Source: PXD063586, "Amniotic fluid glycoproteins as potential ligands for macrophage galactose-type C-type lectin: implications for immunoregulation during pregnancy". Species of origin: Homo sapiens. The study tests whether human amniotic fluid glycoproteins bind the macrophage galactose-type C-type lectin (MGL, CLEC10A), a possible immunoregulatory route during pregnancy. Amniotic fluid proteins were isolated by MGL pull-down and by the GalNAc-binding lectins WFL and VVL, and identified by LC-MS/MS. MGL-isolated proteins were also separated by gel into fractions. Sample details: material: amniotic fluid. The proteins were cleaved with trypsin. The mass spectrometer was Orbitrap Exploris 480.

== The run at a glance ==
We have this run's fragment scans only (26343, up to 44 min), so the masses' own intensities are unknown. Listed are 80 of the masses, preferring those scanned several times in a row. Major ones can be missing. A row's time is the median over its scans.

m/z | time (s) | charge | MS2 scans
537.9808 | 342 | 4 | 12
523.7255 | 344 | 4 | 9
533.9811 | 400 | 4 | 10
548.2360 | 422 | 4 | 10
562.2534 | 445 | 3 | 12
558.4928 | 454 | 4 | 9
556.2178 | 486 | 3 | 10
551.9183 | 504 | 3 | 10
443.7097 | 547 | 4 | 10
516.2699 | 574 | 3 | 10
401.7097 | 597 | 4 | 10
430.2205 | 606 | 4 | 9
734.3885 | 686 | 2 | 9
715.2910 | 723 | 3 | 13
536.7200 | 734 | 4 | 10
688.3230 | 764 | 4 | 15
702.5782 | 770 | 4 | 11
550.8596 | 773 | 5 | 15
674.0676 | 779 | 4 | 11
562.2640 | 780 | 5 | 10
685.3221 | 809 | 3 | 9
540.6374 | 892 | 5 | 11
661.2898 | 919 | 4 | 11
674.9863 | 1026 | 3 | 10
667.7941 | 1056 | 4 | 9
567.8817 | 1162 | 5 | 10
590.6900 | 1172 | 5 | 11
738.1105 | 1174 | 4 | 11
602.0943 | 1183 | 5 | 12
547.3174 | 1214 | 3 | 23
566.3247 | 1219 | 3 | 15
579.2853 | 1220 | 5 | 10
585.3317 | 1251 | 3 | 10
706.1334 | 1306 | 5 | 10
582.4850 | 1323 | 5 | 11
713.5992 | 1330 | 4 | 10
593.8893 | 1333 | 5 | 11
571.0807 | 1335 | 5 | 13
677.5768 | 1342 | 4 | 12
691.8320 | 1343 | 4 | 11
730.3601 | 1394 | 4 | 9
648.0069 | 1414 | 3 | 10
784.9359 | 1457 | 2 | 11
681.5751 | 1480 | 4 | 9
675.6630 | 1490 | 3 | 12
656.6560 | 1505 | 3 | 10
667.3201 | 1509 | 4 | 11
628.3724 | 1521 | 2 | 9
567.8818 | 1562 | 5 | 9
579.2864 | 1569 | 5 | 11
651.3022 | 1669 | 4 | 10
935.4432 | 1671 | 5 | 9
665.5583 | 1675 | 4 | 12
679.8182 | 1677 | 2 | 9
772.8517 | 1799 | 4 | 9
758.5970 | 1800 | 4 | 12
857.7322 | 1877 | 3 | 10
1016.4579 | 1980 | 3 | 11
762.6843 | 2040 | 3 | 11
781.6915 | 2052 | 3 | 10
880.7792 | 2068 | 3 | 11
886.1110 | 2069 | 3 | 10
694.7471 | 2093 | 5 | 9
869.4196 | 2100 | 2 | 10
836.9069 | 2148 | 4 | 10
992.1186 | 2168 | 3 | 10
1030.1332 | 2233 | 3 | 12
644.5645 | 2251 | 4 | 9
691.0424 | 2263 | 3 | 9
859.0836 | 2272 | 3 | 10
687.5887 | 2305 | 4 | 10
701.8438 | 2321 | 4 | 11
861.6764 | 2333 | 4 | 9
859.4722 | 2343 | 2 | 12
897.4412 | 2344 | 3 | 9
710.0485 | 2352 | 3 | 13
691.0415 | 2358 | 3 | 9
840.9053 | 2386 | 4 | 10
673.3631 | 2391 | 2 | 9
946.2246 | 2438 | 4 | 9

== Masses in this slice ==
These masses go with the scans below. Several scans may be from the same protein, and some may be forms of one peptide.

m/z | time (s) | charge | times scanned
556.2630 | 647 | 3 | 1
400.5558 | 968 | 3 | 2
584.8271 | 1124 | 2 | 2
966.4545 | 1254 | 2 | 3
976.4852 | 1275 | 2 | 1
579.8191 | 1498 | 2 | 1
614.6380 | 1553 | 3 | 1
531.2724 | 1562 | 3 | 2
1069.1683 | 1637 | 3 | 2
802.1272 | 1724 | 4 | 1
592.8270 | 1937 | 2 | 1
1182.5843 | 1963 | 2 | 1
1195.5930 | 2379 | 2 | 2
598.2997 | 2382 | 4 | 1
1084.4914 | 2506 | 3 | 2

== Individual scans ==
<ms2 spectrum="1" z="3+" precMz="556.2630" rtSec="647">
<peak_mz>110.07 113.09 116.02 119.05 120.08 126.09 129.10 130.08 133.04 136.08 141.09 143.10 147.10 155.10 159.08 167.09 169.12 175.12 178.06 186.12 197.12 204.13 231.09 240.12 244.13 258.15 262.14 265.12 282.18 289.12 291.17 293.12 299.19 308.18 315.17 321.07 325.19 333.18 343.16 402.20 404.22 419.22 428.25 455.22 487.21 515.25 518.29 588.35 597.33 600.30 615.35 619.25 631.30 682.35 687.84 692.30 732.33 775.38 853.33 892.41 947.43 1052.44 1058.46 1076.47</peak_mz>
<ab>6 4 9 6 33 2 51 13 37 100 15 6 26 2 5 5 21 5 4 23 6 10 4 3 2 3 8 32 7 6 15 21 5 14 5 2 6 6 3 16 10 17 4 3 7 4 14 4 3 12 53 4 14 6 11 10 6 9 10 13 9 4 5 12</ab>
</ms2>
Best hit: YEIK[Carbamidomethyl]EGDC[Carbamidomethyl]PVQSGK
Confidence: 75%
Source protein: Kininogen-1 (KNG1, P01042), if the peptide is right
Fragment matches:
136.08: imm. Y
615.35: y6
133.04: imm. C(cam)
265.12: a2
186.12: y2-H2O
293.12: b2
419.22: y4
402.20: y4-NH3
291.17: y3
308.18: y6++
631.30: y11++
518.29: y5
892.41: b7
1076.47: y10
687.84: y12++
947.43: y9
775.38: y7
487.21: int. K[Carbamidomethyl]EGD
732.33: b12++
325.19: int. PVQ
1058.46: y10-H2O
315.17: int. K[Carbamidomethyl]E
1052.44: b8
428.25: int. EIK[Carbamidomethyl]
597.33: y6-H2O

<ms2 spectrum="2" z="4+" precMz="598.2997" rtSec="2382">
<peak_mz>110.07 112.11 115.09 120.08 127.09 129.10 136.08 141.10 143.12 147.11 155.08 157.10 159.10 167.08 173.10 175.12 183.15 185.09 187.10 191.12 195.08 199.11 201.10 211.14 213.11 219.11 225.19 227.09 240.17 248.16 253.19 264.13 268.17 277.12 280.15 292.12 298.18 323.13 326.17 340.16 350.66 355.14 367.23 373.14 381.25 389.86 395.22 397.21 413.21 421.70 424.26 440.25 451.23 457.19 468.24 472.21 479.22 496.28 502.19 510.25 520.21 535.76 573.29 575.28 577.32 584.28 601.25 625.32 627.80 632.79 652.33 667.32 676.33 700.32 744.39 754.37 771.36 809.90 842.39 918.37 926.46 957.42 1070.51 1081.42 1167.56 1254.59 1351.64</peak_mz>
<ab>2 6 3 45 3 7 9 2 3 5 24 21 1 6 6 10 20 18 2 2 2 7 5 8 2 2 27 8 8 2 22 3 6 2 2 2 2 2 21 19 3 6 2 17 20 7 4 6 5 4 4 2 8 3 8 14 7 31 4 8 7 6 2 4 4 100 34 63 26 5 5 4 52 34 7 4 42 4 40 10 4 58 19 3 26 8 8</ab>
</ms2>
Best hit: [Delta:H(2)C(2)]-LLQDEFPGIPSPLDAAVEC[Carbamidomethyl]HR
Confidence: 90%
Source protein: Hemopexin (HPX, P02790)
Fragment matches:
584.28: y10++
625.32: b5
957.42: y8
676.33: y12++
120.08: imm. F
771.36: y6
842.39: y7
700.32: y5
601.25: y4
496.28: b4
1167.56: y10
627.80: y11++
155.08: int. PG
253.19: b2
157.10: int. PS-CO
326.17: int. PLD
381.25: b3
183.15: int. IP-CO
1070.51: y9
185.09: int. PS
472.21: y3
175.12: y1
510.25: int. PSPLD
468.24: int. PLDAA
1254.59: y11
1351.64: y12
211.14: int. IP
389.86: y10+++
397.21: int. PLDA
112.11: a1
268.17: int. PGI
167.08: int. PS-H2O
535.76: y9++
413.21: int. SPLD
809.90: y15++
575.28: y10-H2O++
667.32: y12-H2O++
754.37: b6-H2O
421.70: y7++
926.46: b8
127.09: int. PG-CO
350.66: y5++
110.07: imm. H
292.12: y4-H2O++
298.18: int. IPS
277.12: int. EF

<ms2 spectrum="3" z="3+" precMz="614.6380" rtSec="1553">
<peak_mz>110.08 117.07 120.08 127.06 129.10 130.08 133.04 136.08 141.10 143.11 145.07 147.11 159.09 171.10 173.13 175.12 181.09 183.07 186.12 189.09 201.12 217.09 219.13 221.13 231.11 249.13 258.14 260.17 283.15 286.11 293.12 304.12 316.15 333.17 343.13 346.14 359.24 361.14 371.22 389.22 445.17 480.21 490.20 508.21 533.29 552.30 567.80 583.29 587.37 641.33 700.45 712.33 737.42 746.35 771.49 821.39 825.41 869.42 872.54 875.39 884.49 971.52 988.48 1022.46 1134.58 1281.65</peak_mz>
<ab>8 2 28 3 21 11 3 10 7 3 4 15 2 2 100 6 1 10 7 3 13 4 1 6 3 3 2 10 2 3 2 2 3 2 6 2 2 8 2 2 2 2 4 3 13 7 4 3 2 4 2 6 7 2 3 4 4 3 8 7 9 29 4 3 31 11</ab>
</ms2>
Best hit: TVGSDTFYSFK[Carbamidomethyl]YEIK
Confidence: 75%
Source protein: Kininogen-1 (KNG1, P01042), if the peptide is right
Fragment matches:
173.13: a2
1134.58: y8
971.52: y7
120.08: imm. F
147.11: y1
201.12: b2
1281.65: y9
136.08: imm. Y
884.49: y6
361.14: int. GSDT
737.42: y5
552.30: y4
821.39: y13++
567.80: y8++
641.33: y9++
583.29: int. YSFK[Carbamidomethyl]

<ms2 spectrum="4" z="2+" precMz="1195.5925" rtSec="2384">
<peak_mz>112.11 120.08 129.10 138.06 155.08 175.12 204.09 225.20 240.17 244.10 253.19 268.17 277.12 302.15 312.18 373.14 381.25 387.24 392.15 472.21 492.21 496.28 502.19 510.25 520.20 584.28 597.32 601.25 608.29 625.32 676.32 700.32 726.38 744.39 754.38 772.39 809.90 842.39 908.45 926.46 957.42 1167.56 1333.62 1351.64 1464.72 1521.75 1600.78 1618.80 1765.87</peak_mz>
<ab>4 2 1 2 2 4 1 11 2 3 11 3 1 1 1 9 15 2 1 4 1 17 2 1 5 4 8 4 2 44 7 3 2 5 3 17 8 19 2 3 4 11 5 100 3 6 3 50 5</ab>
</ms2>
The same neutral mass as scan 2, in a different charge state and at about the same time. The peaks in common include scan 2's y5, y7, y8, y10, y10++, y12, y12++ and y15++.
Best hit: [Delta:H(2)C(2)]-LLQDEFPGIPSPLDAAVEC[Carbamidomethyl]HR
Confidence: 90%
Source protein: Hemopexin (HPX, P02790)
Fragment matches:
1351.64: y12
1618.80: y15
625.32: b5
842.39: y7
772.39: b6
496.28: b4
381.25: b3
225.20: a2
253.19: b2
1167.56: y10
373.14: int. QDE
809.90: y15++
597.32: a5
676.32: y12++
1521.75: y14
744.39: a6
1333.62: y12-H2O
520.20: int. QDEF
1765.87: y16
601.25: y4
472.21: y3
112.11: a1
584.28: y10++
175.12: y1
957.42: y8
1464.72: y13
700.32: y5
754.38: b6-H2O
268.17: int. PGI
926.46: b8
1600.78: y15-H2O
155.08: int. PG
608.29: b5-NH3
908.45: b8-H2O
120.08: imm. F
312.18: y2
302.15: int. FPG
277.12: int. EF
392.15: int. DEF

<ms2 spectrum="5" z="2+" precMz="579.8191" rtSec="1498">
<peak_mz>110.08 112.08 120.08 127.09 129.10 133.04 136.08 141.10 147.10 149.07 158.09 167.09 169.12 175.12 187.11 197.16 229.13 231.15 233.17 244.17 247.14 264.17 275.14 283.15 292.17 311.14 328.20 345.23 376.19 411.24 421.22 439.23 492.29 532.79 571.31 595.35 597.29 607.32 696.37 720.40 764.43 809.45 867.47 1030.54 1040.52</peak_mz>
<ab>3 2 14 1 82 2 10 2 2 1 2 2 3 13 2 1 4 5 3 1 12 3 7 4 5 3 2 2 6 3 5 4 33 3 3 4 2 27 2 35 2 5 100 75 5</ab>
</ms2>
Best hit: KYFIDFVAR
Confidence: 99%
Source protein: Kininogen-1 (KNG1, P01042)
Fragment matches:
867.47: y7
1030.54: y8
720.40: y6
492.29: y4
607.32: y5
120.08: imm. F
175.12: y1
247.14: int. FV
136.08: imm. Y
275.14: b2-NH3
376.19: int. FID
292.17: b2
421.22: b3-H2O
229.13: y2-NH3
283.15: int. YF-CO
439.23: b3
571.31: parent-NH3++
411.24: a3
311.14: int. YF
264.17: a2
345.23: y3
328.20: y3-NH3
158.09: y1-NH3

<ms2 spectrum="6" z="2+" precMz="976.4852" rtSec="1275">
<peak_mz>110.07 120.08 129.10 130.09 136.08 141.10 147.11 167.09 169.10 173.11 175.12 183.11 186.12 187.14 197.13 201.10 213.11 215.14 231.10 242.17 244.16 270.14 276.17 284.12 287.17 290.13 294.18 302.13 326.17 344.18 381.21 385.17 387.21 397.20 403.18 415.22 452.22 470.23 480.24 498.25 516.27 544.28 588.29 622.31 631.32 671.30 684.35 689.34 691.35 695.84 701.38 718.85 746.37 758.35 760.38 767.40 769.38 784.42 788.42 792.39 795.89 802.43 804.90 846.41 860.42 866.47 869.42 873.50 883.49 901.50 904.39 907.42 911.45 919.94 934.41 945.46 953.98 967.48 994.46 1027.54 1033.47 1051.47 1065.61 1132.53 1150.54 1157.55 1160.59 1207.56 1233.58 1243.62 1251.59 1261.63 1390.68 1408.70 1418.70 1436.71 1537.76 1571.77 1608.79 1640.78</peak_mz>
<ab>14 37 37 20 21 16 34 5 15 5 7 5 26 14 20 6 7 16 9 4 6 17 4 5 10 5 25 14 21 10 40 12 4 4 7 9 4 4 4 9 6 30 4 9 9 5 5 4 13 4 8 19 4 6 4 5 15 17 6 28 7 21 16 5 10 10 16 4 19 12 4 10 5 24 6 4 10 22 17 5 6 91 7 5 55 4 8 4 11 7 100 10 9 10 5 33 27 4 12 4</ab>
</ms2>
Best hit: ITEATK[Carbamidomethyl]TVGSDTFYSFK
Confidence: 90%
Source protein: Kininogen-1 (KNG1, P01042)
Fragment matches:
1251.59: y11
1051.47: y9
1150.54: y10
381.21: y3
120.08: imm. F
147.11: y1
1436.71: y12
544.28: y4
792.39: y6
1537.76: y13
294.18: y2
919.94: y16++
967.48: parent-H2O++
326.17: b3-H2O
136.08: imm. Y
802.43: b7
130.09: y1-NH3
197.13: b2-H2O
718.85: y12++
883.49: b8-H2O
784.42: b7-H2O
994.46: y8
804.90: y14++
215.14: b2
869.42: y15++
769.38: y13++
302.13: int. TEA
691.35: y5
1608.79: y14
901.50: b8
1233.58: y11-H2O
287.17: int. TK[Carbamidomethyl]
1261.63: b12
907.42: y7
344.18: b3
1408.70: b13
860.42: y15-H2O++
415.22: b4
498.25: b5-H2O
631.32: b12++
231.10: int. TE
622.31: b12-H2O++
1390.68: b13-H2O
1160.59: b11
701.38: b6
403.18: int. TEAT
1243.62: b12-H2O
795.89: y14-H2O++
1033.47: y9-H2O
516.27: b5
1132.53: y10-H2O
1418.70: y12-H2O
284.12: int. TEA-H2O
1027.54: b10-H2O
276.17: y2-H2O
760.38: y13-H2O++
1640.78: b15-H2O
397.20: b4-H2O
1571.77: b14

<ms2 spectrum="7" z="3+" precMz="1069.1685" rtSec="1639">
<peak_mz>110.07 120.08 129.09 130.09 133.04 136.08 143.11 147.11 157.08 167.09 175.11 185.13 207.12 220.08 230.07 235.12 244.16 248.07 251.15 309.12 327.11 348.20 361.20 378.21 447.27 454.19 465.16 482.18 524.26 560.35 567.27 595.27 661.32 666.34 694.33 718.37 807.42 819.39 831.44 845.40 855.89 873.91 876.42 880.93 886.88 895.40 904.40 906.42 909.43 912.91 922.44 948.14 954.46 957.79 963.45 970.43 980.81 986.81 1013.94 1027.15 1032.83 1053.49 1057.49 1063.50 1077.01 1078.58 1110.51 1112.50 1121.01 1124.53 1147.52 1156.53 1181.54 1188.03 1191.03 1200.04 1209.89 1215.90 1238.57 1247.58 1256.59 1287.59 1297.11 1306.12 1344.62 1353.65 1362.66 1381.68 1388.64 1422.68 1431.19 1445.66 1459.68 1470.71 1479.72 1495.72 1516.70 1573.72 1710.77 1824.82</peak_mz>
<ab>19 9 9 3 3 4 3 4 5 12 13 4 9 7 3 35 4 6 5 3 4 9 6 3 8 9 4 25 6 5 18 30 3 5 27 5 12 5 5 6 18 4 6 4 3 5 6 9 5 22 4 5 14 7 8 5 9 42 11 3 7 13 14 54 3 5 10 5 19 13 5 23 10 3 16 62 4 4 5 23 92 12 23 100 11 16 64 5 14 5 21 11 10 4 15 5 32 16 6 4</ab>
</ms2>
Best hit: C[Carbamidomethyl]SPHLVLSALTSDNH[Carbamidomethyl]GATYAFSGTHYWR
Confidence: 90%
Source protein: Hemopexin (HPX, P02790)
Fragment matches:
1306.12: y23++
1256.59: y22++
1362.66: y24++
1200.04: y21++
1063.50: parent-NH3+++
986.81: y26+++
235.12: int. PH
1516.70: y13
595.27: b5
694.33: b6
482.18: b4
1247.58: y22-H2O++
1297.11: y23-H2O++
1156.53: y20++
912.91: y15++
1431.19: y25++
1121.01: y19++
110.07: imm. H
567.27: a5
855.89: y14++
1353.65: y24-H2O++
1191.03: y21-H2O++
1479.72: y26++
954.46: y25+++
1388.64: y11
1124.53: y9
1053.49: y8
807.42: b7
1287.59: y10
1013.94: y17++
1459.68: y12
120.08: imm. F
207.12: int. PH-CO
454.19: a4
348.20: int. PHL
906.42: y7
220.08: a2
248.07: b2
361.20: y2
524.26: y3
845.40: b15++
1710.77: y14
904.40: y15-NH3++
1495.72: b14
1422.68: y25-NH3++
1147.52: y20-H2O++
909.43: b17++
251.15: int. HL
819.39: y6
666.34: a6
1078.58: b10
1112.50: y19-NH3++
970.43: y16++
1381.68: b13
327.11: b3-H2O
1824.82: y15
136.08: imm. Y
873.91: b16++
1470.71: y26-H2O++
661.32: y4
1077.01: b20++
133.04: a1

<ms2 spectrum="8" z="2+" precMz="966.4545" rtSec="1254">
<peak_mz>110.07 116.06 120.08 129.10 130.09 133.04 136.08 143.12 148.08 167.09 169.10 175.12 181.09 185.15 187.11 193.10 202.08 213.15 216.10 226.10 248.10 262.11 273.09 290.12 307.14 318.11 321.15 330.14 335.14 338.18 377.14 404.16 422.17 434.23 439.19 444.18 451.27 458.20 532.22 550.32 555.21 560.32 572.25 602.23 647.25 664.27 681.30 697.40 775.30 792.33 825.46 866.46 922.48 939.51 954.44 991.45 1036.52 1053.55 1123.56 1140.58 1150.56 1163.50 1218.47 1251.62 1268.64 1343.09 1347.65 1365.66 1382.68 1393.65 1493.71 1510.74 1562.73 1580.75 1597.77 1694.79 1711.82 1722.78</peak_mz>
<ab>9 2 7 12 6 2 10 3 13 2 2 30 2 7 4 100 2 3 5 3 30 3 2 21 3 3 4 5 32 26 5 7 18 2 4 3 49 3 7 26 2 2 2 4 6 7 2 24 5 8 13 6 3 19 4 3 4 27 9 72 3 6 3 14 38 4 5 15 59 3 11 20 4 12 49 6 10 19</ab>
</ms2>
Best hit: [Carbamidomethyl]-YNSQNQSNNQFVLYR
Confidence: 50%
Source protein: Kininogen-1 (KNG1, P01042), if the peptide is right
Fragment matches:
193.10: a1
1140.58: y9
1382.68: y11
1597.77: y13
451.27: y3
1268.64: y10
335.14: b2
175.12: y1
1053.55: y8
338.18: y2
697.40: y5
1510.74: y12
939.51: y7
422.17: b3
1365.66: y11-NH3
1251.62: y10-NH3
825.46: y6
1580.75: y13-NH3
1493.71: y12-NH3
1711.82: y14
136.08: imm. Y
1123.56: y9-NH3
792.33: b6
532.22: b4-H2O
120.08: imm. F
664.27: b5
404.16: b3-H2O
647.25: b5-NH3
1694.79: y14-NH3
216.10: int. SQ
775.30: b6-NH3
330.14: int. NSQ
1036.52: y8-NH3
321.15: y2-NH3
922.48: y7-NH3
307.14: a2
318.11: b2-NH3
1218.47: b10-NH3
444.18: int. NSQN
458.20: int. SQNQ
202.08: int. NS

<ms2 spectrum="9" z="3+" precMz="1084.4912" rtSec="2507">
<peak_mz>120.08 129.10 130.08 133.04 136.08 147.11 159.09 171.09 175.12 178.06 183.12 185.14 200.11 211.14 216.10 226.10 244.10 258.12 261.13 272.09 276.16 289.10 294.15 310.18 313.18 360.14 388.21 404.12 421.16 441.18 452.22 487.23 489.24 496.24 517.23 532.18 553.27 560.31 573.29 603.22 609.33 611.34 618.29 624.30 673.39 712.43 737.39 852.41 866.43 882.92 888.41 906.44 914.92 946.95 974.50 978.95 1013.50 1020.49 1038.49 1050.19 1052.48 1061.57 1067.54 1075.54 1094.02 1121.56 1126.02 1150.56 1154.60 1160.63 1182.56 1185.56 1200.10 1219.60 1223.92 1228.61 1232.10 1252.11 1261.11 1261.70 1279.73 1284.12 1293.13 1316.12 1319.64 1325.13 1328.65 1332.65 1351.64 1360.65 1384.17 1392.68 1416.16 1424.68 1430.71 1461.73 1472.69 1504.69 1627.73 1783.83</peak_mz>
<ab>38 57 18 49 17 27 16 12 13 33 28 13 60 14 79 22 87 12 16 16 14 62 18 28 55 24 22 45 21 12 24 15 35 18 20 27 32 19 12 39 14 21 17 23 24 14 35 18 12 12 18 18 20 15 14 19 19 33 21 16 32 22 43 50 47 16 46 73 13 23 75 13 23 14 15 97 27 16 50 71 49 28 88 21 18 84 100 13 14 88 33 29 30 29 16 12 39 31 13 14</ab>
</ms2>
Best hit: [Carbamidomethyl]-GEC[Carbamidomethyl]QAEGVLFFQGDREWFWDLATGTM[Oxidation]K
Confidence: 65%
Alternative assignments: GE[Carbamidomethyl]C[Carbamidomethyl]QAEGVLFFQGDREWFWDLATGTM[Oxidation]K (prob. 10%)
The doubt is over which residue is modified.
Source protein: Hemopexin (HPX, P02790), if the peptide is right
Fragment matches for the first candidate:
1328.65: y23-CH4SO++
1360.65: y23++
1293.13: y22-CH4SO++
1325.13: y22++
216.10: a2
1182.56: y19++
1150.56: y19-CH4SO++
133.04: imm. C(cam)
1094.02: y18-CH4SO++
1126.02: y18++
404.12: b3
1472.69: y25-CH4SO++
603.22: b5
120.08: imm. F
737.39: y7
1020.49: y9-H2O
1052.48: y17++
553.27: y5
1504.69: y25++
1416.16: y24-NH3++
1392.68: y24-CH4SO++
1424.68: y24++
532.18: b4
1232.10: y20++
452.22: y4
673.39: y7-CH4SO
360.14: int. C[Carbamidomethyl]QA
624.30: y6
1200.10: y20-CH4SO++
1316.12: y22-H2O++
1038.49: y9
914.92: y15++
978.95: y16++
560.31: y6-CH4SO
294.15: y2
852.41: y8
159.09: imm. W
1121.56: y10-CH4SO
946.95: y16-CH4SO++
974.50: y9-CH4SO
1351.64: y23-H2O++
1185.56: y10
882.92: y15-CH4SO++

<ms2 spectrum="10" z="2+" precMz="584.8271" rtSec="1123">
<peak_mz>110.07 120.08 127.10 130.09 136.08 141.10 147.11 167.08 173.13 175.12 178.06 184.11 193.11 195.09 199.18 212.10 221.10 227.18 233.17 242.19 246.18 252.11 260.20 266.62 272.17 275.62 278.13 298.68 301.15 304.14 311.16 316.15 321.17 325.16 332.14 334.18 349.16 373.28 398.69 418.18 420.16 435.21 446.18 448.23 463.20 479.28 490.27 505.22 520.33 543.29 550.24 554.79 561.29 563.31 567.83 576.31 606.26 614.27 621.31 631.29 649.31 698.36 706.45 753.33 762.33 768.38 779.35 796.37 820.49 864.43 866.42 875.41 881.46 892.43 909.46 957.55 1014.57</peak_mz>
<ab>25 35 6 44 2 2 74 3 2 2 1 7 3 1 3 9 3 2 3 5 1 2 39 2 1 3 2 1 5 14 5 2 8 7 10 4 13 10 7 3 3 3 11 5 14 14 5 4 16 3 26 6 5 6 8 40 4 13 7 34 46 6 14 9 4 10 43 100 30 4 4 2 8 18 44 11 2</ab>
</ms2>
Best hit: [Delta:H(2)C(2)]-QGHNSVFLIK
Confidence: 90%
Source protein: Hemopexin (HPX, P02790)
Fragment matches:
796.37: b7
147.11: y1
649.31: b6
130.09: y1-NH3
909.46: b8
779.35: b7-NH3
576.31: parent-NH3++
260.20: y2
120.08: imm. F
631.29: b6-H2O
820.49: y7
550.24: b5
110.07: imm. H
892.43: b8-NH3
463.20: b4
479.28: y8++
706.45: y6
349.16: b3
957.55: y8
768.38: a7
332.14: b3-NH3
373.28: y3
212.10: b2
321.17: a3
881.46: a8
621.31: a6
398.69: b7++
184.11: a2
325.16: b6++
242.19: y2-H2O
301.15: int. NSV
334.18: int. SVF
435.21: a4
199.18: int. LI-CO
275.62: b5++
1014.57: y9
316.15: b6-H2O++
227.18: int. LI
252.11: int. HN
266.62: b5-H2O++
195.09: int. GH

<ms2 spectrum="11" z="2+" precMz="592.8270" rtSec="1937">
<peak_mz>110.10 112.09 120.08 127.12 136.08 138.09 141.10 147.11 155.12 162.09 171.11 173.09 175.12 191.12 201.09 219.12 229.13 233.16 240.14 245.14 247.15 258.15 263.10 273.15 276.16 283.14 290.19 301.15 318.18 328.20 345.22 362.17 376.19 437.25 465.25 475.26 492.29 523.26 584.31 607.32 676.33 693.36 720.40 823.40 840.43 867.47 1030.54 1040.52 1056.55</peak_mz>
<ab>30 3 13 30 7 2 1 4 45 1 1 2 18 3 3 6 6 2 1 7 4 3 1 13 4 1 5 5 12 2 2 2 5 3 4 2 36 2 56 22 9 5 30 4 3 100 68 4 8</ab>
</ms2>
Relative to scan 5, the neutral mass is about 26.02 Da heavier. The peaks in common include that scan's y1, y3, y4, y5, y6, y7 and y8. Shifted by that mass: scan 5's b2 to 318.18, b3 to 465.25.
Best hit: [Delta:H(2)C(2)]-KYFIDFVAR
Confidence: 90%
Source protein: Kininogen-1 (KNG1, P01042)
Fragment matches:
867.47: y7
1030.54: y8
584.31: parent-NH3++
155.12: b1
492.29: y4
720.40: y6
127.12: a1
607.32: y5
175.12: y1
120.08: imm. F
318.18: b2
676.33: b5-NH3
136.08: imm. Y
229.13: y2-NH3
290.19: a2
376.19: int. FID
301.15: b2-NH3
693.36: b5
823.40: b6-NH3
247.15: int. FV
465.25: b3
840.43: b6
437.25: a3
362.17: int. DFV
475.26: y4-NH3
523.26: int. FIDF
345.22: y3
328.20: y3-NH3
263.10: int. DF
171.11: int. VA

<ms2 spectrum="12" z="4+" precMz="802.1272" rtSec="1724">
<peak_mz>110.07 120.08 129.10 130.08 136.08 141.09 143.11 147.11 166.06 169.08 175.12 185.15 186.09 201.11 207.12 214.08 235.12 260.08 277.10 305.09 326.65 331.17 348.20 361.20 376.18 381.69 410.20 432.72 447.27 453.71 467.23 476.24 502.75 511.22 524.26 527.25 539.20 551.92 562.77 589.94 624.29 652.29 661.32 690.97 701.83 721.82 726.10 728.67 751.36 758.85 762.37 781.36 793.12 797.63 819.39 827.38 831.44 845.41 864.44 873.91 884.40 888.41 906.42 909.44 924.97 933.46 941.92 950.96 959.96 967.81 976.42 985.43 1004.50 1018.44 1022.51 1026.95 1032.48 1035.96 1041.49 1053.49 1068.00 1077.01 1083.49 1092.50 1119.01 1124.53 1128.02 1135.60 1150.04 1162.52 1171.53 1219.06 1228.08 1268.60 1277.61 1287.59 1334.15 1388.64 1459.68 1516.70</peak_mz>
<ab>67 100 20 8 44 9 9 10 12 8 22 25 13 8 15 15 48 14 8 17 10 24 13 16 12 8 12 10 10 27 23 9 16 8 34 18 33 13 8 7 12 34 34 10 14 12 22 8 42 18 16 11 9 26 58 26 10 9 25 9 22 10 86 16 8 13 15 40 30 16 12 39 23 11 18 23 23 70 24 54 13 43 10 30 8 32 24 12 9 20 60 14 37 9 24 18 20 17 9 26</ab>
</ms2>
Best hit: [Carbamidomethyl]-C[Carbamidomethyl]SPHLVLSALTSDNHGATYAFSGTHYWR
Confidence: 40%
Alternative assignments: C[Carbamidomethyl]SPH[Carbamidomethyl]LVLSALTSDNHGATYAFSGTHYWR (prob. 20%)
The doubt is over which residue is modified.
Source protein: Hemopexin (HPX, P02790), if the peptide is right
Fragment matches for the first candidate:
120.08: imm. F
906.42: y7
1035.96: y18++
110.07: imm. H
1171.53: y21++
819.39: y6
1053.49: y8
235.12: int. PH
136.08: imm. Y
1077.01: b20++
751.36: b6
950.96: b18-H2O++
985.43: y17++
1228.08: y22++
652.29: b5
661.32: y4
524.26: y3
539.20: b4
1124.53: y9
1092.50: y19++
959.96: b18++
453.71: y7++
1516.70: y13
827.38: y14++
864.44: b7
1128.02: y20++
1041.49: b19++
331.17: y4++
1277.61: y23++
467.23: b8-H2O++
1026.95: y18-H2O++
1032.48: b19-H2O++
1004.50: b9-H2O
175.12: y1
884.40: y15++
1162.52: y21-H2O++
1334.15: y24++
758.85: y13++
527.25: y8++
1022.51: b9
1287.59: y10
305.09: b2
1388.64: y11
762.37: y5
502.75: b9-H2O++
909.44: b17++
967.81: y26+++
361.20: y2
941.92: y16++
1219.06: y22-H2O++
933.46: b8-H2O
551.92: y14+++
1068.00: b20-H2O++
1135.60: b10
976.42: y17-H2O++
376.18: b6++
624.29: a5
410.20: y6++
781.36: y21+++
1083.49: y19-H2O++
326.65: b5++
888.41: y7-H2O
447.27: int. PHLV
432.72: b7++
690.97: y18+++
476.24: b8++
873.91: b16++
1268.60: y23-H2O++
845.41: b15++
1459.68: y12
1119.01: y20-H2O++
277.10: a2
381.69: y5++
728.67: y19+++
562.77: y9++
589.94: y15+++

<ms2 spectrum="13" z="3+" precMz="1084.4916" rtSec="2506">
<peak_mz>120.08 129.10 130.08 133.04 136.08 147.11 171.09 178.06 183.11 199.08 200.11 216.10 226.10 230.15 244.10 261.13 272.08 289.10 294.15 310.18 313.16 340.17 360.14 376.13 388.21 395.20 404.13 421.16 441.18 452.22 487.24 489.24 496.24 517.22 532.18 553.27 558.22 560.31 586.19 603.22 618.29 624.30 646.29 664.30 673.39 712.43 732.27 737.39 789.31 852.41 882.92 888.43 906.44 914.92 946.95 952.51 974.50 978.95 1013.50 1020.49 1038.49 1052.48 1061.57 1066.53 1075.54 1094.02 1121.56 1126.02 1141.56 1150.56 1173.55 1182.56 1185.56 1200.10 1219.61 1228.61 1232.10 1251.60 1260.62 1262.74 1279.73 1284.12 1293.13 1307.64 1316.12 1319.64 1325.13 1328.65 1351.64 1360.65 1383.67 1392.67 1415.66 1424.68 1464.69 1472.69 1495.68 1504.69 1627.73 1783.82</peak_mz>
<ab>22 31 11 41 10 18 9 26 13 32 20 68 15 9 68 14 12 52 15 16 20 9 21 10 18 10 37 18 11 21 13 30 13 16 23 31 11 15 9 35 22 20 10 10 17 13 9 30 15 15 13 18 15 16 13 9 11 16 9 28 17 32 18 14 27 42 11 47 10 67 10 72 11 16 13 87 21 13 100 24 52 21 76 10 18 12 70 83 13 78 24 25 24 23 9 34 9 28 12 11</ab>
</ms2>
Best hit: [Carbamidomethyl]-GEC[Carbamidomethyl]QAEGVLFFQGDREWFWDLATGTM[Oxidation]K
Confidence: 45%
Alternative assignments: GE[Carbamidomethyl]C[Carbamidomethyl]QAEGVLFFQGDREWFWDLATGTM[Oxidation]K (prob. 25%)
The doubt is over which residue is modified.
Source protein: Hemopexin (HPX, P02790), if the peptide is right
Fragment matches for the first candidate:
1328.65: y23-CH4SO++
1360.65: y23++
1293.13: y22-CH4SO++
1182.56: y19++
1325.13: y22++
216.10: a2
1150.56: y19-CH4SO++
289.10: int. C[Carbamidomethyl]Q
1126.02: y18++
1094.02: y18-CH4SO++
133.04: imm. C(cam)
404.13: b3
603.22: b5
1472.69: y25-CH4SO++
1052.48: y17++
553.27: y5
737.39: y7
1020.49: y9-H2O
1504.69: y25++
1392.67: y24-CH4SO++
1415.66: y24-H2O++
1424.68: y24++
532.18: b4
120.08: imm. F
360.14: int. C[Carbamidomethyl]QA
1232.10: y20++
452.22: y4
624.30: y6
1316.12: y22-H2O++
673.39: y7-CH4SO
1038.49: y9
1200.10: y20-CH4SO++
978.95: y16++
914.92: y15++
560.31: y6-CH4SO
294.15: y2
852.41: y8
882.92: y15-CH4SO++
1351.64: y23-H2O++
946.95: y16-CH4SO++
1251.60: y21-H2O++
974.50: y9-CH4SO
1185.56: y10
1121.56: y10-CH4SO
395.20: y3
1307.64: y11-CH4SO
1173.55: y19-H2O++
376.13: a3
732.27: b6
586.19: b5-NH3
1495.68: y25-H2O++

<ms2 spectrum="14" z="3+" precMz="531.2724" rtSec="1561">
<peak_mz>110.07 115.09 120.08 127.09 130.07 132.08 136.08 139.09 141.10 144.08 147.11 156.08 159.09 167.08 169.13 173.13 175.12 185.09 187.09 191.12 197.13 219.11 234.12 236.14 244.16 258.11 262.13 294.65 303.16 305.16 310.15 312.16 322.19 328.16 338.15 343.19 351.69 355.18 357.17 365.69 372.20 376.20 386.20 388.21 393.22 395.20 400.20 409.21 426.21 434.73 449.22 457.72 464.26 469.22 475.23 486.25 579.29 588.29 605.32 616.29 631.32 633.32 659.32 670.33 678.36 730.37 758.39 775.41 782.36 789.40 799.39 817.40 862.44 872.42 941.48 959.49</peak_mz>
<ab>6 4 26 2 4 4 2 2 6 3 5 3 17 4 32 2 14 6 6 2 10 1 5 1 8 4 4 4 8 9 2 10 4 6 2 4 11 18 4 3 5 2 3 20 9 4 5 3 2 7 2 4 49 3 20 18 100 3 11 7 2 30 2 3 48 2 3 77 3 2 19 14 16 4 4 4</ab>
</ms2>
Best hit: WK[Carbamidomethyl]NFPSPVDAAFR
Confidence: 60%
Alternative assignments: [Carbamidomethyl]-WKNFPSPVDAAFR (prob. 10%)
The doubt is over which residue is modified.
Source protein: Hemopexin (HPX, P02790), if the peptide is right
Fragment matches for the first candidate:
579.29: y5
775.41: y7
464.26: y4
678.36: y6
633.32: b4
120.08: imm. F
388.21: y7++
799.39: b6-H2O
486.25: b3
355.18: b2-NH3
159.09: imm. W
862.44: y8
175.12: y1
817.40: b6
605.32: a4
197.13: int. PV
312.16: int. PVD
305.16: y2-NH3
393.22: y3
616.29: b4-NH3
185.09: int. PS
372.20: b2
400.20: b6-H2O++
357.17: b5-NH3++
258.11: int. DAA
322.19: y2
167.08: int. PS-H2O
959.49: y9
941.48: y9-H2O
469.22: b3-NH3
365.69: b5++
758.39: y7-NH3
449.22: b7-NH3++
789.40: a6
191.12: int. AF-CO
376.20: y3-NH3
730.37: b5
219.11: int. AF

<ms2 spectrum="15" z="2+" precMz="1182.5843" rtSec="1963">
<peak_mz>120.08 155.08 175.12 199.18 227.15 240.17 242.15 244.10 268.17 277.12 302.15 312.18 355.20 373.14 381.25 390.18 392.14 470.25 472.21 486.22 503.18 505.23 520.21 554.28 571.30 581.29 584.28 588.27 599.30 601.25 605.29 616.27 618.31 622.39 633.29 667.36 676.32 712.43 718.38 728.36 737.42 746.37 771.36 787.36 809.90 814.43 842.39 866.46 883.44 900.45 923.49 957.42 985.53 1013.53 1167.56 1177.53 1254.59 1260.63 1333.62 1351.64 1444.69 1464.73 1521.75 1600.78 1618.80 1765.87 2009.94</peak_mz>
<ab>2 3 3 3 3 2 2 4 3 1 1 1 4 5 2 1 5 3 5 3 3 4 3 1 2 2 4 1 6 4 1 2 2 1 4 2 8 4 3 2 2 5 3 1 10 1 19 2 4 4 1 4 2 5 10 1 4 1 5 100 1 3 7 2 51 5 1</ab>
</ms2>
Compared with scan 2, the neutral mass is about 26.02 Da lighter. The peaks in common include scan 2's y7, y8, y10, y10++, y11, y12, y12++ and y15++. Shifted by that mass: that scan's b5 to 599.30, b8 to 900.45.
Best hit: LLQDEFPGIPSPLDAAVEC[Carbamidomethyl]HR
Confidence: 99%
Source protein: Hemopexin (HPX, P02790)
Fragment matches:
1351.64: y12
1618.80: y15
842.39: y7
809.90: y15++
1167.56: y10
676.32: y12++
1521.75: y14
599.30: b5
392.14: int. DEF
1013.53: b9
1333.62: y12-H2O
373.14: int. QDE
746.37: b6
1765.87: y16
472.21: y3
601.25: y4
584.28: y10++
1254.59: y11
900.45: b8
883.44: y16++
957.42: y8
486.22: int. LQDE
771.36: y6
1464.73: y13
175.12: y1
718.38: a6
268.17: int. PGI
520.21: int. QDEF
155.08: int. PG
1600.78: y15-H2O
985.53: a9
581.29: b5-H2O
242.15: int. LQ
120.08: imm. F
728.36: b6-H2O
312.18: y2
277.12: int. EF
2009.94: y18
302.15: int. FPG

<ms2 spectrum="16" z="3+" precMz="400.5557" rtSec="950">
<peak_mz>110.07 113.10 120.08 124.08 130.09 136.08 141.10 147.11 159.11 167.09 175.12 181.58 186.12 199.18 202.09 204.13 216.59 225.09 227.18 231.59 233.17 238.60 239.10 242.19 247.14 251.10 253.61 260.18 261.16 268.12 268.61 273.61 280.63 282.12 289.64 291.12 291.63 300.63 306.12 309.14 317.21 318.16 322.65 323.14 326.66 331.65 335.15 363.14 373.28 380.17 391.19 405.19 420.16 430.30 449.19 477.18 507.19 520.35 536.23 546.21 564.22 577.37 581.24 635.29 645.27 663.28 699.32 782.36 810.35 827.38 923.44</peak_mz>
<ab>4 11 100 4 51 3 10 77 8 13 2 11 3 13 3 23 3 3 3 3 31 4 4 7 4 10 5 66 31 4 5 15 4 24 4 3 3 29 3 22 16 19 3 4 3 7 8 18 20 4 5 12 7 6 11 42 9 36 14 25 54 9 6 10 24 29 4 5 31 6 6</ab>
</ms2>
Compared with scan 10, the neutral mass is about 31.01 Da heavier. Recurring here: that scan's y1 and y3. Shifted by that mass, divided by the ion's charge: that scan's b3 to 380.17, b5 to 581.24, b5++ to 291.12, b7 to 827.38.
Best hit: QGH[Carbamidomethyl]NSVFLIK
Confidence: 70%
Source protein: Hemopexin (HPX, P02790), if the peptide is right
Fragment matches:
120.08: imm. F
147.11: y1
564.22: b5-NH3
130.09: y1-NH3
477.18: b4-NH3
520.35: y4
261.16: int. FL
233.17: int. FL-CO
810.35: b7-NH3
663.28: b6-NH3
282.12: b5-H2O++
373.28: y3
363.14: b3-NH3
199.18: int. LI-CO
405.19: b7-H2O++
181.58: b3-H2O++
331.65: b6-H2O++
242.19: y2-H2O
827.38: b7
923.44: b8-NH3
581.24: b5
239.10: b4-NH3++
110.07: imm. H
238.60: b4-H2O++
247.14: int. VF
380.17: b3
291.12: b5++
227.18: int. LI

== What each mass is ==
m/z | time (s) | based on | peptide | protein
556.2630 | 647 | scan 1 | YEIK[Carbamidomethyl]EGDC[Carbamidomethyl]PVQSGK (uncertain) | KNG1, if the peptide is right
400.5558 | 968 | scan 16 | QGH[Carbamidomethyl]NSVFLIK (uncertain) | HPX, if the peptide is right
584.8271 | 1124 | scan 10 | [Delta:H(2)C(2)]-QGHNSVFLIK | HPX
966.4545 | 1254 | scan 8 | [Carbamidomethyl]-YNSQNQSNNQFVLYR (uncertain) | KNG1, if the peptide is right
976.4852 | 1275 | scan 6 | ITEATK[Carbamidomethyl]TVGSDTFYSFK | KNG1
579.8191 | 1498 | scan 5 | KYFIDFVAR | KNG1
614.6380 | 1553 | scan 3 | TVGSDTFYSFK[Carbamidomethyl]YEIK (uncertain) | KNG1, if the peptide is right
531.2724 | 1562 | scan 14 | WK[Carbamidomethyl]NFPSPVDAAFR (uncertain) | HPX, if the peptide is right
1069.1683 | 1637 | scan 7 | C[Carbamidomethyl]SPHLVLSALTSDNH[Carbamidomethyl]GATYAFSGTHYWR | HPX
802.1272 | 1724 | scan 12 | [Carbamidomethyl]-C[Carbamidomethyl]SPHLVLSALTSDNHGATYAFSGTHYWR (only a guess) | HPX, if the peptide is right
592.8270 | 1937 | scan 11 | [Delta:H(2)C(2)]-KYFIDFVAR | KNG1
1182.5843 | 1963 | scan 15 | LLQDEFPGIPSPLDAAVEC[Carbamidomethyl]HR | HPX
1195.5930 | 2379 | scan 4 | [Delta:H(2)C(2)]-LLQDEFPGIPSPLDAAVEC[Carbamidomethyl]HR | HPX
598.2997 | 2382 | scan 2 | [Delta:H(2)C(2)]-LLQDEFPGIPSPLDAAVEC[Carbamidomethyl]HR | HPX
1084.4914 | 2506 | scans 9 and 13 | [Carbamidomethyl]-GEC[Carbamidomethyl]QAEGVLFFQGDREWFWDLATGTM[Oxidation]K (uncertain) | HPX, if the peptide is right

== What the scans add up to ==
- Scans 2, 4, 7, 10 and 15: 3 peptides of Hemopexin (HPX, P02790). These scans cover residues 103-112, 131-151 and 257-284 of its 462 residues. Scans 9, 12, 13, 14 and 16 may belong here too.
- Scans 5, 6 and 11: 2 peptides of Kininogen-1 (KNG1, P01042). These scans cover residues 59-75 and 316-324 of its 644 residues. Scans 1, 3 and 8 may belong here too.